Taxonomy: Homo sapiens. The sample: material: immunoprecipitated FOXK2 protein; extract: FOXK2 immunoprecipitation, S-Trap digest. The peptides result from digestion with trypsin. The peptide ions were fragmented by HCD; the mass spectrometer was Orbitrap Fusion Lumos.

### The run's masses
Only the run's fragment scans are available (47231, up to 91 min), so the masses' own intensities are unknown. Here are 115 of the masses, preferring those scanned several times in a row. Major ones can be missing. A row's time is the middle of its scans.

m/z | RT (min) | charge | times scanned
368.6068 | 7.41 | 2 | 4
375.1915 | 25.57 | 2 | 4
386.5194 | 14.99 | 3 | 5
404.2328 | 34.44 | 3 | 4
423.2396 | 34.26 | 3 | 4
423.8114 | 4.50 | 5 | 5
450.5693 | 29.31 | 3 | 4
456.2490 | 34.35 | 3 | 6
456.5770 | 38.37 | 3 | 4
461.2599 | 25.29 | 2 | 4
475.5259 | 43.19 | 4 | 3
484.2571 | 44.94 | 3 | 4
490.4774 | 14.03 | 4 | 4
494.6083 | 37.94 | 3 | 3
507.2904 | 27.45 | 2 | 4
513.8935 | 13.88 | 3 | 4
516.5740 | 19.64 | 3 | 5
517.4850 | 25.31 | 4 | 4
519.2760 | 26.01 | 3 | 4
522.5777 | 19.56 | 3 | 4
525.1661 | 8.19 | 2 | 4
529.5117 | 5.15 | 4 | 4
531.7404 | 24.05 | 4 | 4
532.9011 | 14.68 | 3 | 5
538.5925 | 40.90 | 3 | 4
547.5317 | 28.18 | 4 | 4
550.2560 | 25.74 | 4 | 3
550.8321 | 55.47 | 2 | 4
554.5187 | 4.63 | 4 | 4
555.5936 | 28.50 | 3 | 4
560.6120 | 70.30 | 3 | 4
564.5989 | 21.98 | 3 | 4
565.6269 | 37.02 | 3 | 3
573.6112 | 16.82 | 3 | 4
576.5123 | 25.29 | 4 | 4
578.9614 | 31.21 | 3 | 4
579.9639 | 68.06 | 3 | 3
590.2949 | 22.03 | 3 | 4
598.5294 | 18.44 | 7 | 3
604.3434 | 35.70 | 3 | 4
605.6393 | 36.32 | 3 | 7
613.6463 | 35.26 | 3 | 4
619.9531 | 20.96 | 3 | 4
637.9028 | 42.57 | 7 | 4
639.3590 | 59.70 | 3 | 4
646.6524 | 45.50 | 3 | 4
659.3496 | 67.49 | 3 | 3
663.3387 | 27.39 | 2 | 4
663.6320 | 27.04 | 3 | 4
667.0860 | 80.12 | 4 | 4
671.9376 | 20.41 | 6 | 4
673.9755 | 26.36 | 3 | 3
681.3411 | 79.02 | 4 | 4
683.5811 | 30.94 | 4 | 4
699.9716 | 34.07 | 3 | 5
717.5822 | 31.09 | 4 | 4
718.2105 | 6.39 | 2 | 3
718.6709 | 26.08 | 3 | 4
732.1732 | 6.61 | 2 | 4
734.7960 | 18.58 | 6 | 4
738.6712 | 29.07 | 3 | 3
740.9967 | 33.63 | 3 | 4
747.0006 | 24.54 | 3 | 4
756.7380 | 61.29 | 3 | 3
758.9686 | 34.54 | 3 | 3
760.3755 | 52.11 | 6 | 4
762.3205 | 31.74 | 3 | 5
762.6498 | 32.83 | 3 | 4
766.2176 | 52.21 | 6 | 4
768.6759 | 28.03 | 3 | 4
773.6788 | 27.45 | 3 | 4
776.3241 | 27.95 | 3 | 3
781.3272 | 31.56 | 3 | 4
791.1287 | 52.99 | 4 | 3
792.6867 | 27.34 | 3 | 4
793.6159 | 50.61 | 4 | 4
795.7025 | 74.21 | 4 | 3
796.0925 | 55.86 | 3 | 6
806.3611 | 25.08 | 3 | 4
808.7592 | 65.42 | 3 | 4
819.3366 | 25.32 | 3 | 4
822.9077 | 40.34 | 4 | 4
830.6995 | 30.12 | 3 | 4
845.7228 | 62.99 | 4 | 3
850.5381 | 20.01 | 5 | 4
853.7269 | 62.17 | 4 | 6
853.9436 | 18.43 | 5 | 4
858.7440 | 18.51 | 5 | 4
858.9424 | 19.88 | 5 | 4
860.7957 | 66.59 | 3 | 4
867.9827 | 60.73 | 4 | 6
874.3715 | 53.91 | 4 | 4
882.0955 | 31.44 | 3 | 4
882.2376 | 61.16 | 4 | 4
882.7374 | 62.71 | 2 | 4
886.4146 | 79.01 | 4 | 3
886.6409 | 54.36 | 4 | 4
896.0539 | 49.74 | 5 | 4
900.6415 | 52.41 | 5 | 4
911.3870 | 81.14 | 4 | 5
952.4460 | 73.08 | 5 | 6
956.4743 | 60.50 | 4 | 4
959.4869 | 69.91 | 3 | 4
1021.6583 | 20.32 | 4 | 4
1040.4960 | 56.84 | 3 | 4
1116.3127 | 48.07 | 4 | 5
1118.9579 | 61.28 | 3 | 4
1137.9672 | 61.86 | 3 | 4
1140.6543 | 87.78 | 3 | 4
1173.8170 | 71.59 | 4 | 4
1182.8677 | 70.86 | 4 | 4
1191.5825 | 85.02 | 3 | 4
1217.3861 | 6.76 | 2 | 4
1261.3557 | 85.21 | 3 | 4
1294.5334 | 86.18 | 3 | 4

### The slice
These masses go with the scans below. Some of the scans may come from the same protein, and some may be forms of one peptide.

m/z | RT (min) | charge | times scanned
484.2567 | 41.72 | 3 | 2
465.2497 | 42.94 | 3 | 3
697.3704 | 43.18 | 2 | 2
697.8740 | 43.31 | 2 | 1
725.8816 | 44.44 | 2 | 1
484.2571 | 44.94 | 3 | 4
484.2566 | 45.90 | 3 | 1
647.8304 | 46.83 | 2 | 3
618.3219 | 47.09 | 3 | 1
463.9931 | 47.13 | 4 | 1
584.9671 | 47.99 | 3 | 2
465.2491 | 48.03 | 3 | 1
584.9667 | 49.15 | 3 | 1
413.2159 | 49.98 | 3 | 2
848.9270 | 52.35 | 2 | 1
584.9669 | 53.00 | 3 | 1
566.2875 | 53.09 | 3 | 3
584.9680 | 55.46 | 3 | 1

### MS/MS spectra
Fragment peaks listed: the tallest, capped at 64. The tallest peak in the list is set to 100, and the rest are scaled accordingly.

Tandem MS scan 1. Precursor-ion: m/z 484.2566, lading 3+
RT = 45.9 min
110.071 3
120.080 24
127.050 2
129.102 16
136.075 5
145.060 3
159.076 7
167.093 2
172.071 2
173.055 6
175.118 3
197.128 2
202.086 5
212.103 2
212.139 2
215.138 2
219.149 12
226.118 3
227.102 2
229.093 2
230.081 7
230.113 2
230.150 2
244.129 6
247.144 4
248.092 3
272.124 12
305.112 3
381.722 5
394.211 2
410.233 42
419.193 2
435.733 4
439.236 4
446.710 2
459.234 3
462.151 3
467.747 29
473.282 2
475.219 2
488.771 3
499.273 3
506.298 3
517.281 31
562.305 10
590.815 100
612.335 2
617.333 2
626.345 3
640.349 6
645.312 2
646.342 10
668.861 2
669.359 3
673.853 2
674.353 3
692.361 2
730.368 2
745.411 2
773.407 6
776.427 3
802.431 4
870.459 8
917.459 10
ID: not identified

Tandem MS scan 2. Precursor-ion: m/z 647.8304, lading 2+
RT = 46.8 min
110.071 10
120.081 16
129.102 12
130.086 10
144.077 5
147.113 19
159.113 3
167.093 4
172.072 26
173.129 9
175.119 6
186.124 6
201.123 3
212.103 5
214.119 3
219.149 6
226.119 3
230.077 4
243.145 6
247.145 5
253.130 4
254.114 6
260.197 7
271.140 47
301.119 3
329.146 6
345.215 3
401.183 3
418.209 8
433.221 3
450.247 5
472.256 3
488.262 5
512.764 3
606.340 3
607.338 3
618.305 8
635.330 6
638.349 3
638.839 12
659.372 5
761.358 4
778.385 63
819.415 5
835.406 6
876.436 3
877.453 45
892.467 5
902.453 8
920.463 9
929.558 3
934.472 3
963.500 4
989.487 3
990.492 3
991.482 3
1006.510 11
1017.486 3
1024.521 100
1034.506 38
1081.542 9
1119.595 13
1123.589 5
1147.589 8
ID: NGVFVD(cam)GVFQR (prob. 75%)
From: Forkhead box protein K2 (FOXK2, Q01167), if the peptide is right
Matched peaks:
- 175.119: y1
- 450.247: y3
- 606.340: y5
- 778.385: y6
- 877.453: y7
- 1024.521: y8
- 512.764: y8 2+
- 1123.589: y9
- 172.072: b2
- 271.140: b3
- 418.209: b4
- 433.221: y3-NH3
- 761.358: y6-NH3
- 1006.510: y8-H2O
- 253.130: b3-H2O
- 254.114: b3-NH3
- 401.183: b4-NH3
- 144.077: a2
- 243.145: a3
- 219.149: internal VF-CO
- 230.077: internal D(cam)G
- 247.145: internal VF
- 329.146: internal VD(cam)G
- 120.081: immonium F

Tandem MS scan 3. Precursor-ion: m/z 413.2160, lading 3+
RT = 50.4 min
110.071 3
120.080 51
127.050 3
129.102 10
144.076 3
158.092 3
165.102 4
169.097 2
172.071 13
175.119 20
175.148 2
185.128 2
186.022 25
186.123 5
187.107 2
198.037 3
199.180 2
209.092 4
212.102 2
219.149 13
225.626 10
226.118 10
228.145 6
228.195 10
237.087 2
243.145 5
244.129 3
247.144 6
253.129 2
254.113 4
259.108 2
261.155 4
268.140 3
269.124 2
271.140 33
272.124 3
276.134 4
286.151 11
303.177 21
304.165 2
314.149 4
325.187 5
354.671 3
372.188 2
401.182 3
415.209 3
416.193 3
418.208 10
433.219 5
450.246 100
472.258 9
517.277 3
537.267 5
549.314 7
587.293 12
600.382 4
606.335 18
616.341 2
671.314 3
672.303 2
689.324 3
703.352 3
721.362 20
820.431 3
ID: NGVFVDGVFQR (prob. 99%)
From: Forkhead box protein K2 (FOXK2, Q01167)
Matched peaks:
- 175.119: y1
- 303.177: y2
- 450.246: y3
- 225.626: y3 2+
- 549.314: y4
- 606.335: y5
- 721.362: y6
- 820.431: y7
- 172.071: b2
- 271.140: b3
- 418.208: b4
- 517.277: b5
- 689.324: b7
- 158.092: y1-NH3
- 286.151: y2-NH3
- 433.219: y3-NH3
- 703.352: y6-H2O
- 253.129: b3-H2O
- 254.113: b3-NH3
- 401.182: b4-NH3
- 671.314: b7-H2O
- 672.303: b7-NH3
- 144.076: a2
- 243.145: a3
- 219.149: internal VF-CO
- 247.144: internal VF
- 272.124: internal VDG
- 276.134: internal FQ
- 304.165: internal GVF
- 120.080: immonium F

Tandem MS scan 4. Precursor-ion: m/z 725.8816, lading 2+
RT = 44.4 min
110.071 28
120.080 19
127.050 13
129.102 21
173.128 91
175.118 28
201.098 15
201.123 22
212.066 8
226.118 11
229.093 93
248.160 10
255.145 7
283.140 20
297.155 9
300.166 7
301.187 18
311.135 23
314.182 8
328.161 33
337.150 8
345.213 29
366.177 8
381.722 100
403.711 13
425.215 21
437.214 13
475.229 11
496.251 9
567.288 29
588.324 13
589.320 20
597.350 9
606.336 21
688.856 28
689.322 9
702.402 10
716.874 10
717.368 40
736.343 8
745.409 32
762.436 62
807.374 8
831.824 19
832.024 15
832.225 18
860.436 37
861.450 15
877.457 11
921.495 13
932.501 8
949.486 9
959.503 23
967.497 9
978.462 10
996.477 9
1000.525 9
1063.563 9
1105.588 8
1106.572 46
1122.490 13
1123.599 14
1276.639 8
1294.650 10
ID: (cam)-NGVFVDGVFQRR (prob. 65%)
From: Forkhead box protein K2 (FOXK2, Q01167), if the peptide is right
Matched peaks:
- 175.118: y1
- 762.436: y6
- 381.722: y6 2+
- 877.457: y7
- 1123.599: y9
- 229.093: b2
- 328.161: b3
- 475.229: b4
- 689.322: b6
- 1276.639: b11
- 589.320: y4-NH3
- 745.409: y6-NH3
- 860.436: y7-NH3
- 959.503: y8-NH3
- 1105.588: y9-H2O
- 1106.572: y9-NH3
- 212.066: b2-NH3
- 311.135: b3-NH3
- 201.098: a2
- 300.166: a3
- 716.874: precursor-H2O 2+
- 717.368: precursor-NH3 2+
- 120.080: immonium F

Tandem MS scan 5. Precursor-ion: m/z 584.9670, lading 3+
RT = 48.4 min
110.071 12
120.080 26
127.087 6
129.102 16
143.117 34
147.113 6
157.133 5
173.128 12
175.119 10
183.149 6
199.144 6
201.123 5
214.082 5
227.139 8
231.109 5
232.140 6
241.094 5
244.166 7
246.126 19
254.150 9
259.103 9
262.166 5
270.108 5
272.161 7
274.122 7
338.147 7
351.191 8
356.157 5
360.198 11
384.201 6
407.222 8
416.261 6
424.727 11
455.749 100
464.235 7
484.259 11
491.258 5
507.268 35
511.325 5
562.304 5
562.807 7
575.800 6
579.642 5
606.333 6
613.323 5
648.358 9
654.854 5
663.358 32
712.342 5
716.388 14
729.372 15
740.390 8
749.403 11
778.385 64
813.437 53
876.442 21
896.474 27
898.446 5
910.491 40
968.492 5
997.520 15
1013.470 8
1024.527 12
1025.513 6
ID: unidentified

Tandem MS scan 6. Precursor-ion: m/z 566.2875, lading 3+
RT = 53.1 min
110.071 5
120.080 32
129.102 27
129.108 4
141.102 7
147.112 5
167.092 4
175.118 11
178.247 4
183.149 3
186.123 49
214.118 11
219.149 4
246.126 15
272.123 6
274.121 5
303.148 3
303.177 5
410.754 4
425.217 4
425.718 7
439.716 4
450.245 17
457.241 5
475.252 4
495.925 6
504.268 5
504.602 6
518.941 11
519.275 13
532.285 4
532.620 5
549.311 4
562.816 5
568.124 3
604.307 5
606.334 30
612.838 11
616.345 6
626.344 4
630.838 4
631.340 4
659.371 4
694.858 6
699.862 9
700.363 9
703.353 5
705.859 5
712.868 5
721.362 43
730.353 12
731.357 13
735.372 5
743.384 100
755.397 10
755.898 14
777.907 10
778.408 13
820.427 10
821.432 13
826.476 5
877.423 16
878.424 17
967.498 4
Relative to scan 3, the neutral mass is about 459.21 Da heavier. Shared peaks include scan 3's y1, y2, y3, y4, y5, y6 and y7. Moved by the same mass: that scan's b3 to 730.353 (b7 here), b4 to 877.423 (b8 here).
ID: C(cam)LGKN(deam)GVFVDGVFQR (prob. 90%)
From: Forkhead box protein K2 (FOXK2, Q01167)
Matched peaks:
- 175.118: y1
- 303.177: y2
- 450.245: y3
- 549.311: y4
- 606.334: y5
- 721.362: y6
- 820.427: y7
- 967.498: y8
- 274.121: b2
- 730.353: b7
- 877.423: b8
- 532.285: y4-NH3
- 703.353: y6-H2O
- 246.126: a2
- 303.148: a3
- 272.123: internal N(deam)GV
- 120.080: immonium F
- 878.424: b8 iso1

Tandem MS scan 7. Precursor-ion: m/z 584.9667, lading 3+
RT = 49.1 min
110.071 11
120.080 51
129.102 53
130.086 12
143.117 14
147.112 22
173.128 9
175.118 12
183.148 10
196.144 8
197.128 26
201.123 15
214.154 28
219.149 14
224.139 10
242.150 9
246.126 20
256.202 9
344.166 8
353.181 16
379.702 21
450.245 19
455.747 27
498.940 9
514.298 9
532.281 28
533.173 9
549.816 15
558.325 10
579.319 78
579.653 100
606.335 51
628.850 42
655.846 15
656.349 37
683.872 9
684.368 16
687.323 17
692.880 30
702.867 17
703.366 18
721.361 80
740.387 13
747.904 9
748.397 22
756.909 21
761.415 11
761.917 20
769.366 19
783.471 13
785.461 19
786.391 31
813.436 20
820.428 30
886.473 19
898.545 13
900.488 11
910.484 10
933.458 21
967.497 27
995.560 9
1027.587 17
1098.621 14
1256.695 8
Against scan 6, the neutral mass is about 56.04 Da heavier. The peaks in common include that scan's y1, y3, y5, y6, y7 and y8. Shifted by that mass: that scan's b7 to 786.391, b8 to 933.458.
ID: C(cam)LGK(cam)NGVFVDGVFQR (prob. 65%) or (cam)-C(cam)LGKNGVFVDGVFQR (prob. 5%)
Same sequence; the site is what is uncertain.
From: Forkhead box protein K2 (FOXK2, Q01167), if the peptide is right
Matched peaks for the first candidate:
- 175.118: y1
- 450.245: y3
- 606.335: y5
- 721.361: y6
- 820.428: y7
- 967.497: y8
- 740.387: y13 2+
- 687.323: b6
- 344.166: b6 2+
- 786.391: b7
- 933.458: b8
- 532.281: y4-NH3
- 702.867: y12-H2O 2+
- 769.366: b7-NH3
- 246.126: a2
- 120.080: immonium F
- 703.366: y12-H2O 2+ iso1

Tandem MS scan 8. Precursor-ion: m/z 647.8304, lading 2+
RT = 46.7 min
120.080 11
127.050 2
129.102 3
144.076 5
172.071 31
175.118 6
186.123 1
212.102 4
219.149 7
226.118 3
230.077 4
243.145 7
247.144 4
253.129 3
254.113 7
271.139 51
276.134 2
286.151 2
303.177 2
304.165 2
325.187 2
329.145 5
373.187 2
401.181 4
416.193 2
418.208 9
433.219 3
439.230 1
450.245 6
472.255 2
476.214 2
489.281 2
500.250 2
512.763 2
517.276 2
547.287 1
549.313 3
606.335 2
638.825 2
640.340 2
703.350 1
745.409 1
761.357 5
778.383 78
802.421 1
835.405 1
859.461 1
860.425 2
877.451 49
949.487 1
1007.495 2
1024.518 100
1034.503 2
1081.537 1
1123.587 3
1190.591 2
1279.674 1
Against scan 3, this peptide measures about 57.02 Da heavier. Recurring here: scan 3's b3, b4, b5, y1, y2, y3, y4 and y5. Moved by the same mass: scan 3's y6 to 778.383, y7 to 877.451.
ID: NGVFVD(cam)GVFQR (prob. 90%)
From: Forkhead box protein K2 (FOXK2, Q01167)
Matched peaks:
- 175.118: y1
- 303.177: y2
- 450.245: y3
- 549.313: y4
- 606.335: y5
- 778.383: y6
- 877.451: y7
- 439.230: y7 2+
- 1024.518: y8
- 512.763: y8 2+
- 1123.587: y9
- 172.071: b2
- 271.139: b3
- 418.208: b4
- 517.276: b5
- 286.151: y2-NH3
- 433.219: y3-NH3
- 761.357: y6-NH3
- 860.425: y7-NH3
- 1007.495: y8-NH3
- 253.129: b3-H2O
- 254.113: b3-NH3
- 401.181: b4-NH3
- 500.250: b5-NH3
- 144.076: a2
- 243.145: a3
- 489.281: a5
- 638.825: precursor-H2O 2+
- 219.149: internal VF-CO
- 230.077: internal D(cam)G
- 247.144: internal VF
- 276.134: internal FQ
- 304.165: internal GVF
- 329.145: internal VD(cam)G
- 476.214: internal FVD(cam)G
- 120.080: immonium F

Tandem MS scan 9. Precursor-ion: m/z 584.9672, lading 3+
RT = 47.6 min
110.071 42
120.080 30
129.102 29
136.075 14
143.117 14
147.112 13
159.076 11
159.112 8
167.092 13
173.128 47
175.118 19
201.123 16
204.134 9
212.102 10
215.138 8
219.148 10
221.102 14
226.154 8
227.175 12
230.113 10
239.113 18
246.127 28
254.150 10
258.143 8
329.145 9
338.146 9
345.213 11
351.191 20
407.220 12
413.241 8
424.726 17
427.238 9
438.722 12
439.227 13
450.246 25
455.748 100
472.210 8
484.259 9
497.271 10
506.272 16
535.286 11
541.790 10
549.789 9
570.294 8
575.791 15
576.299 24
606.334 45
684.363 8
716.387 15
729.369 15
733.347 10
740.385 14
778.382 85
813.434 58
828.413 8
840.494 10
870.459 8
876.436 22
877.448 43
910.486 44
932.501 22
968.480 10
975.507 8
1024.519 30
Against scan 6, the neutral mass is about 56.04 Da heavier. Shared peaks include scan 6's y1, y3 and y5.
ID: C(cam)LGKNGVFVD(cam)GVFQR (prob. 75%)
From: Forkhead box protein K2 (FOXK2, Q01167), if the peptide is right
Matched peaks:
- 175.118: y1
- 450.246: y3
- 606.334: y5
- 778.382: y6
- 877.448: y7
- 439.227: y7 2+
- 1024.519: y8
- 740.385: y13 2+
- 729.369: b7
- 876.436: b8
- 438.722: b8 2+
- 975.507: b9
- 246.127: a2
- 329.145: internal VD(cam)G
- 120.080: immonium F

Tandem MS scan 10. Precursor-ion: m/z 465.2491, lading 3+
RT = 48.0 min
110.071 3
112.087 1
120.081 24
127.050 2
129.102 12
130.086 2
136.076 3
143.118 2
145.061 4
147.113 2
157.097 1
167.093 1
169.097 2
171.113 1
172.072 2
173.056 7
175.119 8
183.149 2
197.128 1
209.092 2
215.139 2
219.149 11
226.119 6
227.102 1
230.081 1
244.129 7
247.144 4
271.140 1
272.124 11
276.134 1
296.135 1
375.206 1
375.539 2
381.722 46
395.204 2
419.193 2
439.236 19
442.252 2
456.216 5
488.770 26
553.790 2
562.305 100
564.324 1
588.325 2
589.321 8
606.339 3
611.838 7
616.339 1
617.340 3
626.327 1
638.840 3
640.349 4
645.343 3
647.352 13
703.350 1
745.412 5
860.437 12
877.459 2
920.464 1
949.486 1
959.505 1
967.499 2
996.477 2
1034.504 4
Compared with scan 8, this peptide measures about 99.08 Da heavier. Recurring here: that scan's b2, b3 and y1. Moved by the same mass, divided by the ion's charge: that scan's y6 to 877.459 (y7 here), y7 2+ to 488.770 (y8 2+ here), y8 2+ to 562.305 (y9 2+ here).
ID: NGVFVDGVFQRR (prob. 99%)
From: Forkhead box protein K2 (FOXK2, Q01167)
Matched peaks:
- 175.119: y1
- 381.722: y6 2+
- 877.459: y7
- 439.236: y7 2+
- 488.770: y8 2+
- 562.305: y9 2+
- 375.206: y9 3+
- 611.838: y10 2+
- 640.349: y11 2+
- 172.072: b2
- 271.140: b3
- 442.252: y3-NH3
- 589.321: y4-NH3
- 745.412: y6-NH3
- 860.437: y7-NH3
- 959.505: y8-NH3
- 553.790: y9-NH3 2+
- 129.102: internal GV-CO
- 145.061: internal DG-CO
- 157.097: internal GV
- 173.056: internal DG
- 219.149: internal VF-CO
- 247.144: internal VF
- 272.124: internal VDG
- 276.134: internal FQ
- 419.193: internal FVDG
- 112.087: immonium R-NH3
- 120.081: immonium F

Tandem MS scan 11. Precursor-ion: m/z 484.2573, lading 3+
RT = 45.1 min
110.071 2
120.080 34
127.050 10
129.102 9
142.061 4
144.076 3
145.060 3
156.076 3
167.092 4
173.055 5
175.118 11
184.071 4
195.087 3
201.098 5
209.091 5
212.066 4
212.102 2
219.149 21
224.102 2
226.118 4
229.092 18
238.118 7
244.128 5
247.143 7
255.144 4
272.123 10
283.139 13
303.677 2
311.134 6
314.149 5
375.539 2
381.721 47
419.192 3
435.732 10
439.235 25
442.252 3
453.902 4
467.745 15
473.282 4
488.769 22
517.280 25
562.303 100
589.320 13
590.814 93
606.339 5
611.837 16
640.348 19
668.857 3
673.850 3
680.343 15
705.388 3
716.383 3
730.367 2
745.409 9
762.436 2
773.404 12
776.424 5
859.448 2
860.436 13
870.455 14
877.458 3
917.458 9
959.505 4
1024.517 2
Against scan 10, the neutral mass is about 57.02 Da heavier. Recurring here: scan 10's y1, y6 2+, y7, y7 2+, y8 2+, y9 2+, y10 2+ and y11 2+. Shifted by that mass: scan 10's b2 to 229.092.
ID: (cam)-NGVFVDGVFQRR (prob. 70%)
From: Forkhead box protein K2 (FOXK2, Q01167), if the peptide is right
Matched peaks:
- 175.118: y1
- 303.677: y4 2+
- 762.436: y6
- 381.721: y6 2+
- 877.458: y7
- 439.235: y7 2+
- 488.769: y8 2+
- 562.303: y9 2+
- 611.837: y10 2+
- 640.348: y11 2+
- 229.092: b2
- 442.252: y3-NH3
- 589.320: y4-NH3
- 745.409: y6-NH3
- 859.448: y7-H2O
- 860.436: y7-NH3
- 959.505: y8-NH3
- 212.066: b2-NH3
- 311.134: b3-NH3
- 144.076: a1
- 201.098: a2
- 145.060: internal DG-CO
- 173.055: internal DG
- 219.149: internal VF-CO
- 247.143: internal VF
- 272.123: internal VDG
- 419.192: internal FVDG
- 120.080: immonium F

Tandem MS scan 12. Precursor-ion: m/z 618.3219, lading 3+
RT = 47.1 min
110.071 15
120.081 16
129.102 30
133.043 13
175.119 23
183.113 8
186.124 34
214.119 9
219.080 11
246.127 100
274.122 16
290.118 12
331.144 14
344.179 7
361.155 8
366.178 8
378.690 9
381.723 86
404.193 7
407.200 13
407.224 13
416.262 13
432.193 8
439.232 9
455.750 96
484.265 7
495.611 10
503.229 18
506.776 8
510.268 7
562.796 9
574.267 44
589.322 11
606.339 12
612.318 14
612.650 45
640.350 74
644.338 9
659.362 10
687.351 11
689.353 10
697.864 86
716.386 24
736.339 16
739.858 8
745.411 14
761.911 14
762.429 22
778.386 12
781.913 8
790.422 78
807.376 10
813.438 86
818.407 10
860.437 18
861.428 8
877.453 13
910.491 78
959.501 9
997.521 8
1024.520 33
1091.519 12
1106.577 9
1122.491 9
Compared with scan 10, this peptide measures about 459.22 Da heavier. The peaks in common include scan 10's y1, y6 2+, y7 2+ and y11 2+.
ID: C(cam)LGKN(deam)GVFVDGVFQRR (prob. 99%)
From: Forkhead box protein K2 (FOXK2, Q01167)
Matched peaks:
- 175.119: y1
- 381.723: y6 2+
- 439.232: y7 2+
- 640.350: y11 2+
- 697.864: y12 2+
- 761.911: y13 2+
- 790.422: y14 2+
- 274.122: b2
- 331.144: b3
- 574.267: b5
- 1091.519: b10
- 589.322: y4-NH3
- 745.411: y6-NH3
- 860.437: y7-NH3
- 959.501: y8-NH3
- 1106.577: y9-NH3
- 689.353: y12-NH3 2+
- 781.913: y14-NH3 2+
- 133.043: a1
- 246.127: a2
- 612.318: precursor-H2O 3+
- 612.650: precursor-NH3 3+
- 186.124: internal GK
- 120.081: immonium F

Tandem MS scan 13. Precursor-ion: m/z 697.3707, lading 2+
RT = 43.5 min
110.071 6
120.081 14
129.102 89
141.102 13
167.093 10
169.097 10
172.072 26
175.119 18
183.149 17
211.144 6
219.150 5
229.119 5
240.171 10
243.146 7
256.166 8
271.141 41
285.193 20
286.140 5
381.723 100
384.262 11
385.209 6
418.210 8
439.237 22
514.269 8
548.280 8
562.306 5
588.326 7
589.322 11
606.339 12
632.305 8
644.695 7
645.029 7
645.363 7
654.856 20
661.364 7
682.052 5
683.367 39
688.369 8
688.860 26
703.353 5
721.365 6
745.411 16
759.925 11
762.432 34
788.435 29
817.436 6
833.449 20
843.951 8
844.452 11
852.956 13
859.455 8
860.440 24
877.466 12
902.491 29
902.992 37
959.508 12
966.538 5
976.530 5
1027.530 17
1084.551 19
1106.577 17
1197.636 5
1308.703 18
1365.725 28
The same neutral mass as scan 10, in a different charge state, but 4 min earlier. The peaks in common include that scan's b2, b3, y1, y6 2+, y7, y7 2+ and y9 2+.
ID: NGVFVDGVFQRR (prob. 99%)
From: Forkhead box protein K2 (FOXK2, Q01167)
Matched peaks:
- 175.119: y1
- 762.432: y6
- 381.723: y6 2+
- 877.466: y7
- 439.237: y7 2+
- 976.530: y8
- 562.306: y9 2+
- 172.072: b2
- 271.141: b3
- 418.210: b4
- 632.305: b6
- 589.322: y4-NH3
- 745.411: y6-NH3
- 859.455: y7-H2O
- 860.440: y7-NH3
- 959.508: y8-NH3
- 1106.577: y9-NH3
- 243.146: a3
- 688.369: precursor-H2O 2+
- 688.860: precursor-NH3 2+
- 120.081: immonium F

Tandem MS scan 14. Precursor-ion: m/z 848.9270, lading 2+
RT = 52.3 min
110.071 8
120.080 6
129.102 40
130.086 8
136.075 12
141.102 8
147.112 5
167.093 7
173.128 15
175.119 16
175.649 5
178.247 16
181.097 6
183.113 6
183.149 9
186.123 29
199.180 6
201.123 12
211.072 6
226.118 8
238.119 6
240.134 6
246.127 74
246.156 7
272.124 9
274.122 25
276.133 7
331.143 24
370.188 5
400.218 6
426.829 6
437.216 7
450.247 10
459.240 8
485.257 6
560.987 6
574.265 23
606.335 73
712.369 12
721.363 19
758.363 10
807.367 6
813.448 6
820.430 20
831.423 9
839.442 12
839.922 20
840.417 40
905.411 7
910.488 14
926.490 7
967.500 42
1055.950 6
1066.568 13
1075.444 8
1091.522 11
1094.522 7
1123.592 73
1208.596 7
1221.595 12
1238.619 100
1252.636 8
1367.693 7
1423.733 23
Same neutral mass as scan 6, in a different charge state. Recurring here: that scan's b2, y1, y3, y5, y6, y7 and y8.
ID: C(cam)LGKN(deam)GVFVDGVFQR (prob. 99%)
From: Forkhead box protein K2 (FOXK2, Q01167)
Matched peaks:
- 175.119: y1
- 450.247: y3
- 606.335: y5
- 721.363: y6
- 820.430: y7
- 967.500: y8
- 1066.568: y9
- 1123.592: y10
- 1238.619: y11
- 1423.733: y13
- 712.369: y13 2+
- 274.122: b2
- 331.143: b3
- 459.240: b4
- 574.265: b5
- 1091.522: b10
- 1221.595: y11-NH3
- 246.127: a2
- 839.922: precursor-H2O 2+
- 840.417: precursor-NH3 2+
- 186.123: internal GK
- 272.124: internal N(deam)GV
- 276.133: internal FQ
- 400.218: internal KN(deam)GV
- 120.080: immonium F

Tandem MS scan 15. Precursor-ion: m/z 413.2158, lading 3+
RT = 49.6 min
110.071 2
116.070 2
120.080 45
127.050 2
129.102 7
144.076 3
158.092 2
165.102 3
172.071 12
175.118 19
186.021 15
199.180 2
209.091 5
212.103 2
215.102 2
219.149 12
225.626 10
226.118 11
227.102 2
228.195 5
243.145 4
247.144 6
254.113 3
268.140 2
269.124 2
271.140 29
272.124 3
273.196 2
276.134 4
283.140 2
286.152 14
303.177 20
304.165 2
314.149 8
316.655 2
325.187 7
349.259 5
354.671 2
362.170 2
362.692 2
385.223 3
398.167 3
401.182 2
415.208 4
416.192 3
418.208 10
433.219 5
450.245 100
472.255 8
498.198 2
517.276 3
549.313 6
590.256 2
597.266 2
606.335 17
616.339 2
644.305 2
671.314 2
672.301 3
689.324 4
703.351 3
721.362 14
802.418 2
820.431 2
Same precursor as scan 3. Shared peaks include scan 3's y1, y2, y3, y3 2+, y4, y5, y6 and y7.
ID: NGVFVDGVFQR (prob. 99%)
From: Forkhead box protein K2 (FOXK2, Q01167)
Matched peaks:
- 175.118: y1
- 303.177: y2
- 450.245: y3
- 225.626: y3 2+
- 549.313: y4
- 606.335: y5
- 721.362: y6
- 820.431: y7
- 172.071: b2
- 271.140: b3
- 418.208: b4
- 517.276: b5
- 689.324: b7
- 158.092: y1-NH3
- 286.152: y2-NH3
- 433.219: y3-NH3
- 703.351: y6-H2O
- 802.418: y7-H2O
- 254.113: b3-NH3
- 401.182: b4-NH3
- 671.314: b7-H2O
- 672.301: b7-NH3
- 144.076: a2
- 243.145: a3
- 215.102: internal VD
- 219.149: internal VF-CO
- 247.144: internal VF
- 272.124: internal VDG
- 276.134: internal FQ
- 304.165: internal GVF
- 362.170: internal FVD
- 120.080: immonium F

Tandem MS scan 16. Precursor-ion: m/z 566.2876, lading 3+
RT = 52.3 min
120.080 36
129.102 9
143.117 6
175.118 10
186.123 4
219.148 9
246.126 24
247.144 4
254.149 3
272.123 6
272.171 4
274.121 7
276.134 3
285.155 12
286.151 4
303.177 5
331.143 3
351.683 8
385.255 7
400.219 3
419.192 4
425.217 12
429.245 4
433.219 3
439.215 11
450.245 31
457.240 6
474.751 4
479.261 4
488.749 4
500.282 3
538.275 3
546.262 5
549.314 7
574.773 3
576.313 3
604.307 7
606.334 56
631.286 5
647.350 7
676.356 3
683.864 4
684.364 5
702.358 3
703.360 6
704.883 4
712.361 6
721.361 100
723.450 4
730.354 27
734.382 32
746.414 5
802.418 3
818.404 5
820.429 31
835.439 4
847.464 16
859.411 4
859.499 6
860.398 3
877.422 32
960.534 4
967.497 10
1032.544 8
The same precursor as scan 6. The peaks in common include scan 6's y1, y2, y3, y4, y5, y6, y7 and y8.
ID: C(cam)LGKN(deam)GVFVDGVFQR (prob. 98%)
From: Forkhead box protein K2 (FOXK2, Q01167)
Matched peaks:
- 175.118: y1
- 303.177: y2
- 450.245: y3
- 549.314: y4
- 606.334: y5
- 721.361: y6
- 820.429: y7
- 967.497: y8
- 683.864: y12 2+
- 274.121: b2
- 331.143: b3
- 631.286: b6
- 730.354: b7
- 877.422: b8
- 439.215: b8 2+
- 488.749: b9 2+
- 546.262: b10 2+
- 574.773: b11 2+
- 286.151: y2-NH3
- 433.219: y3-NH3
- 802.418: y7-H2O
- 859.411: b8-H2O
- 860.398: b8-NH3
- 246.126: a2
- 702.358: a7
- 186.123: internal GK
- 219.148: internal VF-CO
- 247.144: internal VF
- 272.123: internal N(deam)GV
- 276.134: internal FQ
- 400.219: internal KN(deam)GV
- 419.192: internal N(deam)GVF
- 120.080: immonium F
- 684.364: y12 2+ iso1

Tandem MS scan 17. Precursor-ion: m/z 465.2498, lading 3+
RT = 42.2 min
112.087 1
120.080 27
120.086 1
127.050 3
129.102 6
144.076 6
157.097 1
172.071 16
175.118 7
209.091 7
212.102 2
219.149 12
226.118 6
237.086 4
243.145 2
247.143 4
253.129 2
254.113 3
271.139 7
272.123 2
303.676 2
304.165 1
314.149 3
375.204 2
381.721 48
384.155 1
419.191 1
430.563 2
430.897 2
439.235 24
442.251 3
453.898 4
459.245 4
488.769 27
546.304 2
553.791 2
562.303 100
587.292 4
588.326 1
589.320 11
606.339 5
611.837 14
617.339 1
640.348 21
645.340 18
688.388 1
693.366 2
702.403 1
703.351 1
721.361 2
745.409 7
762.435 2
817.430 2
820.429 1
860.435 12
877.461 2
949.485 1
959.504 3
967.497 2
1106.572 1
The same neutral mass as scan 13, at another charge. Shared peaks include scan 13's b2, b3, y1, y6, y6 2+, y7, y7 2+ and y9 2+.
ID: NGVFVDGVFQRR (prob. 99%)
From: Forkhead box protein K2 (FOXK2, Q01167)
Matched peaks:
- 175.118: y1
- 303.676: y4 2+
- 762.435: y6
- 381.721: y6 2+
- 877.461: y7
- 439.235: y7 2+
- 488.769: y8 2+
- 562.303: y9 2+
- 375.204: y9 3+
- 611.837: y10 2+
- 640.348: y11 2+
- 172.071: b2
- 271.139: b3
- 442.251: y3-NH3
- 589.320: y4-NH3
- 688.388: y5-NH3
- 745.409: y6-NH3
- 860.435: y7-NH3
- 959.504: y8-NH3
- 1106.572: y9-NH3
- 553.791: y9-NH3 2+
- 253.129: b3-H2O
- 254.113: b3-NH3
- 144.076: a2
- 243.145: a3
- 459.245: precursor-H2O 3+
- 129.102: internal GV-CO
- 157.097: internal GV
- 219.149: internal VF-CO
- 247.143: internal VF
- 272.123: internal VDG
- 304.165: internal GVF
- 419.191: internal FVDG
- 112.087: immonium R-NH3
- 120.080: immonium F

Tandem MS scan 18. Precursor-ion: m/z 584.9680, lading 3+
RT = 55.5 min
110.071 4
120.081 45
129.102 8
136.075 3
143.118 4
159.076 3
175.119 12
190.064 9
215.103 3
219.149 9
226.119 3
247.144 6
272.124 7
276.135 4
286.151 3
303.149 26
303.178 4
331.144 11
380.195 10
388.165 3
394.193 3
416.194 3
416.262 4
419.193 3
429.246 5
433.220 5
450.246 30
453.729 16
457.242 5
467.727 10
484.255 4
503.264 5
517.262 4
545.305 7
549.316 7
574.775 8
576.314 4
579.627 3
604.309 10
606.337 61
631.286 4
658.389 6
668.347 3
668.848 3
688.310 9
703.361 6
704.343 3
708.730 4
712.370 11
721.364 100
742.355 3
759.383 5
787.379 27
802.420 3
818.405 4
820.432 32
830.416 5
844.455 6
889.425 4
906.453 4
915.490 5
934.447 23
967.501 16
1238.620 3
Against scan 16, this peptide measures about 56.04 Da heavier. Recurring here: that scan's y1, y2, y3, y4, y5, y6, y7 and y8.
ID: (cam)-C(cam)LGKNGVFVDGVFQR (prob. 75%)
From: Forkhead box protein K2 (FOXK2, Q01167), if the peptide is right
Matched peaks:
- 175.119: y1
- 303.178: y2
- 450.246: y3
- 549.316: y4
- 606.337: y5
- 721.364: y6
- 820.432: y7
- 967.501: y8
- 484.255: y8 2+
- 331.144: b2
- 388.165: b3
- 286.151: y2-NH3
- 433.220: y3-NH3
- 704.343: y6-NH3
- 802.420: y7-H2O
- 190.064: a1
- 303.149: a2
- 215.103: internal VD
- 219.149: internal VF-CO
- 247.144: internal VF
- 272.124: internal VDG
- 276.135: internal FQ
- 419.193: internal FVDG
- 120.081: immonium F

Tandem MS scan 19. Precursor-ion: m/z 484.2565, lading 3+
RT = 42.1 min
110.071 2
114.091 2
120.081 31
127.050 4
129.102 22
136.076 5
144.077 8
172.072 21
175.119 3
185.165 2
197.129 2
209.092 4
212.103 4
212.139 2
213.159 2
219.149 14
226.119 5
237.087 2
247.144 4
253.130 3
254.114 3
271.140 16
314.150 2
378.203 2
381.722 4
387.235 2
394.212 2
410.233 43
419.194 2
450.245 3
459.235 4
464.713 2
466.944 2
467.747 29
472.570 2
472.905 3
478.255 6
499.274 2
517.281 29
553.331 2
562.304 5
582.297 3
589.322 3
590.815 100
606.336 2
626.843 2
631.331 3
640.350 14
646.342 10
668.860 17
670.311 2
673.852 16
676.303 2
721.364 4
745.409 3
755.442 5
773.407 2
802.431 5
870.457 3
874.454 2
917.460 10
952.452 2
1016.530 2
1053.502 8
ID: no peptide assigned

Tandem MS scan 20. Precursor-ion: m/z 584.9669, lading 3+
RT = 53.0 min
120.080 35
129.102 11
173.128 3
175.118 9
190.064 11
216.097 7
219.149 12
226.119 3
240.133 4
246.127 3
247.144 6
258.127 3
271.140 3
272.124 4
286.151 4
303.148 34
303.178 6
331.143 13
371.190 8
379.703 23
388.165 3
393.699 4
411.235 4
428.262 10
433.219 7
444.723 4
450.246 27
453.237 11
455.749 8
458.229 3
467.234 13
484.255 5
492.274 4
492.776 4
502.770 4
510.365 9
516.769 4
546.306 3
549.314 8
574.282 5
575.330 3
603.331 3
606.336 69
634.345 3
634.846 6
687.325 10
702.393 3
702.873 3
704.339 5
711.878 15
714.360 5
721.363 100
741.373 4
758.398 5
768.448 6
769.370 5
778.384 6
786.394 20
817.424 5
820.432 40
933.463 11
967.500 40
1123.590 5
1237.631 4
Against scan 16, this peptide measures about 56.04 Da heavier. Shared peaks include that scan's y1, y2, y3, y4, y5, y6, y7 and y8. Shifted by that mass, divided by the ion's charge: scan 16's b6 to 687.325, b7 to 786.394, b8 to 933.463, b8 2+ to 467.234, b9 2+ to 516.769.
ID: (cam)-C(cam)LGKNGVFVDGVFQR (prob. 60%)
From: Forkhead box protein K2 (FOXK2, Q01167), if the peptide is right
Matched peaks:
- 175.118: y1
- 303.178: y2
- 450.246: y3
- 549.314: y4
- 606.336: y5
- 721.363: y6
- 820.432: y7
- 967.500: y8
- 484.255: y8 2+
- 1123.590: y10
- 1237.631: y11
- 711.878: y13 2+
- 331.143: b2
- 388.165: b3
- 687.325: b6
- 786.394: b7
- 393.699: b7 2+
- 933.463: b8
- 467.234: b8 2+
- 516.769: b9 2+
- 574.282: b10 2+
- 286.151: y2-NH3
- 433.219: y3-NH3
- 704.339: y6-NH3
- 702.873: y13-H2O 2+
- 769.370: b7-NH3
- 458.229: b8-H2O 2+
- 190.064: a1
- 303.148: a2
- 758.398: a7
- 219.149: internal VF-CO
- 247.144: internal VF
- 271.140: internal NGV
- 272.124: internal VDG
- 371.190: internal VDGV
- 120.080: immonium F

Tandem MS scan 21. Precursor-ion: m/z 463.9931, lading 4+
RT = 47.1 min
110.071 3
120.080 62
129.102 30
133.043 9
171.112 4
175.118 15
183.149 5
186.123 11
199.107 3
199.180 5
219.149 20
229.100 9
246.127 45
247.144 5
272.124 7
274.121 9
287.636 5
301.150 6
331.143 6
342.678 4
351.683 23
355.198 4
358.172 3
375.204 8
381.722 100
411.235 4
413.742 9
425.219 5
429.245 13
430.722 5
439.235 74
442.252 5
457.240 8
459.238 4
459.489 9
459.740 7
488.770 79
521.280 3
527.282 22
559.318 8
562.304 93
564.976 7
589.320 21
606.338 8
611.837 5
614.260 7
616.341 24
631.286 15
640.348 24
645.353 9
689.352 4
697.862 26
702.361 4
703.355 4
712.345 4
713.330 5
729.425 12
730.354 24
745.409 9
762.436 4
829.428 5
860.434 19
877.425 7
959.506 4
Same neutral mass as scan 12, at another charge and at about the same time. The peaks in common include that scan's b2, b3, y1, y6 2+, y7 2+, y11 2+ and y12 2+.
ID: C(cam)LGKN(deam)GVFVDGVFQRR (prob. 99%)
From: Forkhead box protein K2 (FOXK2, Q01167)
Matched peaks:
- 175.118: y1
- 762.436: y6
- 381.722: y6 2+
- 439.235: y7 2+
- 488.770: y8 2+
- 562.304: y9 2+
- 375.204: y9 3+
- 611.837: y10 2+
- 640.348: y11 2+
- 697.862: y12 2+
- 527.282: y14 3+
- 564.976: y15 3+
- 274.121: b2
- 331.143: b3
- 459.238: b4
- 287.636: b5 2+
- 631.286: b6
- 730.354: b7
- 877.425: b8
- 442.252: y3-NH3
- 589.320: y4-NH3
- 745.409: y6-NH3
- 860.434: y7-NH3
- 430.722: y7-NH3 2+
- 959.506: y8-NH3
- 689.352: y12-NH3 2+
- 614.260: b6-NH3
- 712.345: b7-H2O
- 713.330: b7-NH3
- 133.043: a1
- 246.127: a2
- 702.361: a7
- 459.489: precursor-H2O 4+
- 459.740: precursor-NH3 4+
- 171.112: internal LG
- 186.123: internal GK
- 219.149: internal VF-CO
- 247.144: internal VF
- 272.124: internal N(deam)GV
- 301.150: internal GKN(deam)
- 358.172: internal GKN(deam)G
- 120.080: immonium F

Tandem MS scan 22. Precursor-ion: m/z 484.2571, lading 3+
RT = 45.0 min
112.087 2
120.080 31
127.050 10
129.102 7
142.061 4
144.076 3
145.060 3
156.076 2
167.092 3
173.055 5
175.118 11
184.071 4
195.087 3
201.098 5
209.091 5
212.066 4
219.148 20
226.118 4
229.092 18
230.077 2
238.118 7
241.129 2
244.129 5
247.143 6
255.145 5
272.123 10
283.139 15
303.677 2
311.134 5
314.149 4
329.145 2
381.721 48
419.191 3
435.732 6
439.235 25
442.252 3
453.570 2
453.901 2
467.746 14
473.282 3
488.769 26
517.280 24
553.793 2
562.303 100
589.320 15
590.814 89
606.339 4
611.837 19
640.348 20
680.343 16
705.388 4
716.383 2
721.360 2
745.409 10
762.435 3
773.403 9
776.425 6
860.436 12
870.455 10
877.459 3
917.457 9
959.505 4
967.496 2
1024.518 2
Against scan 17, the neutral mass is about 57.02 Da heavier. Recurring here: that scan's y6, y6 2+, y7, y7 2+, y8 2+, y9 2+, y10 2+ and y11 2+. Shifted by that mass: scan 17's b2 to 229.092.
ID: (cam)-NGVFVDGVFQRR (prob. 85%)
From: Forkhead box protein K2 (FOXK2, Q01167)
Matched peaks:
- 175.118: y1
- 303.677: y4 2+
- 762.435: y6
- 381.721: y6 2+
- 877.459: y7
- 439.235: y7 2+
- 488.769: y8 2+
- 562.303: y9 2+
- 611.837: y10 2+
- 640.348: y11 2+
- 229.092: b2
- 442.252: y3-NH3
- 589.320: y4-NH3
- 745.409: y6-NH3
- 860.436: y7-NH3
- 959.505: y8-NH3
- 553.793: y9-NH3 2+
- 212.066: b2-NH3
- 311.134: b3-NH3
- 144.076: a1
- 201.098: a2
- 145.060: internal DG-CO
- 173.055: internal DG
- 219.148: internal VF-CO
- 247.143: internal VF
- 272.123: internal VDG
- 419.191: internal FVDG
- 112.087: immonium R-NH3
- 120.080: immonium F

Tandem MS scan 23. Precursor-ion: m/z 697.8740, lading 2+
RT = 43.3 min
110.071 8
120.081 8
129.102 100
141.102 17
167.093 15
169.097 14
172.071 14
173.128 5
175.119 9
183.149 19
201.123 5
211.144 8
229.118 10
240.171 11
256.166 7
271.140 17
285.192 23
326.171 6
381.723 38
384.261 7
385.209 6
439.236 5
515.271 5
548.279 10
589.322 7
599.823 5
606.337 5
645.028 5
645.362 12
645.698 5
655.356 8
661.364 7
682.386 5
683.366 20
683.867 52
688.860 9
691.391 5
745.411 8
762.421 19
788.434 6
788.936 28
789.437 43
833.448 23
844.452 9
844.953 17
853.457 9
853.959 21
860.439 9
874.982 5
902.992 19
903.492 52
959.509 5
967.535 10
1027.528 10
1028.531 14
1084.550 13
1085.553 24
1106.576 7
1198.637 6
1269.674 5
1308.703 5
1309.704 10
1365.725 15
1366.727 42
ID: NGVFVDGVFQRR isolated at M+1 (prob. 90%)
From: Forkhead box protein K2 (FOXK2, Q01167)
Matched peaks:
- 175.119: y1
- 381.723: y6 2+
- 439.236: y7 2+
- 172.071: b2
- 271.140: b3
- 589.322: y4-NH3
- 745.411: y6-NH3
- 860.439: y7-NH3
- 959.509: y8-NH3
- 1106.576: y9-NH3
- 688.860: precursor-NH3 2+
- 120.081: immonium F

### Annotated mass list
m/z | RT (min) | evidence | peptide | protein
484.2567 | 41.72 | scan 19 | not assigned | -
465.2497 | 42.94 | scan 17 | NGVFVDGVFQRR | FOXK2
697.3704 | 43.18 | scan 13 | NGVFVDGVFQRR | FOXK2
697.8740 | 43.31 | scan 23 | NGVFVDGVFQRR isolated at M+1 | FOXK2
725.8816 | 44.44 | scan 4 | (cam)-NGVFVDGVFQRR (uncertain) | FOXK2, if the peptide is right
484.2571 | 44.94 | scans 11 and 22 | (cam)-NGVFVDGVFQRR | FOXK2
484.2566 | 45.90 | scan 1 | not assigned | -
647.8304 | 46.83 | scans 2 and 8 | NGVFVD(cam)GVFQR | FOXK2
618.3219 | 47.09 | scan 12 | C(cam)LGKN(deam)GVFVDGVFQRR | FOXK2
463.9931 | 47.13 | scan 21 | C(cam)LGKN(deam)GVFVDGVFQRR | FOXK2
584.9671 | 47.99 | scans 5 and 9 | C(cam)LGKNGVFVD(cam)GVFQR (uncertain) | FOXK2, if the peptide is right
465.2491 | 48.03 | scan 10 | NGVFVDGVFQRR | FOXK2
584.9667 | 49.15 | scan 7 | C(cam)LGK(cam)NGVFVDGVFQR (uncertain) | FOXK2, if the peptide is right
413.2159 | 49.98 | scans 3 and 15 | NGVFVDGVFQR | FOXK2
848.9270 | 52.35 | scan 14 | C(cam)LGKN(deam)GVFVDGVFQR | FOXK2
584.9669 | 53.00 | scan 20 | (cam)-C(cam)LGKNGVFVDGVFQR (uncertain) | FOXK2, if the peptide is right
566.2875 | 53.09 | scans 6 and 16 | C(cam)LGKN(deam)GVFVDGVFQR | FOXK2
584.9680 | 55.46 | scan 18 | (cam)-C(cam)LGKNGVFVDGVFQR (uncertain) | FOXK2, if the peptide is right

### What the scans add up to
- Scans 3, 6, 8, 10, 12, 13, 14, 15, 16, 17, 21, 22 and 23: 4 peptides of Forkhead box protein K2 (FOXK2, Q01167). These scans cover residues 115-130 of its 660 residues. Scans 2, 4, 7, 9, 11, 18 and 20 may belong here too.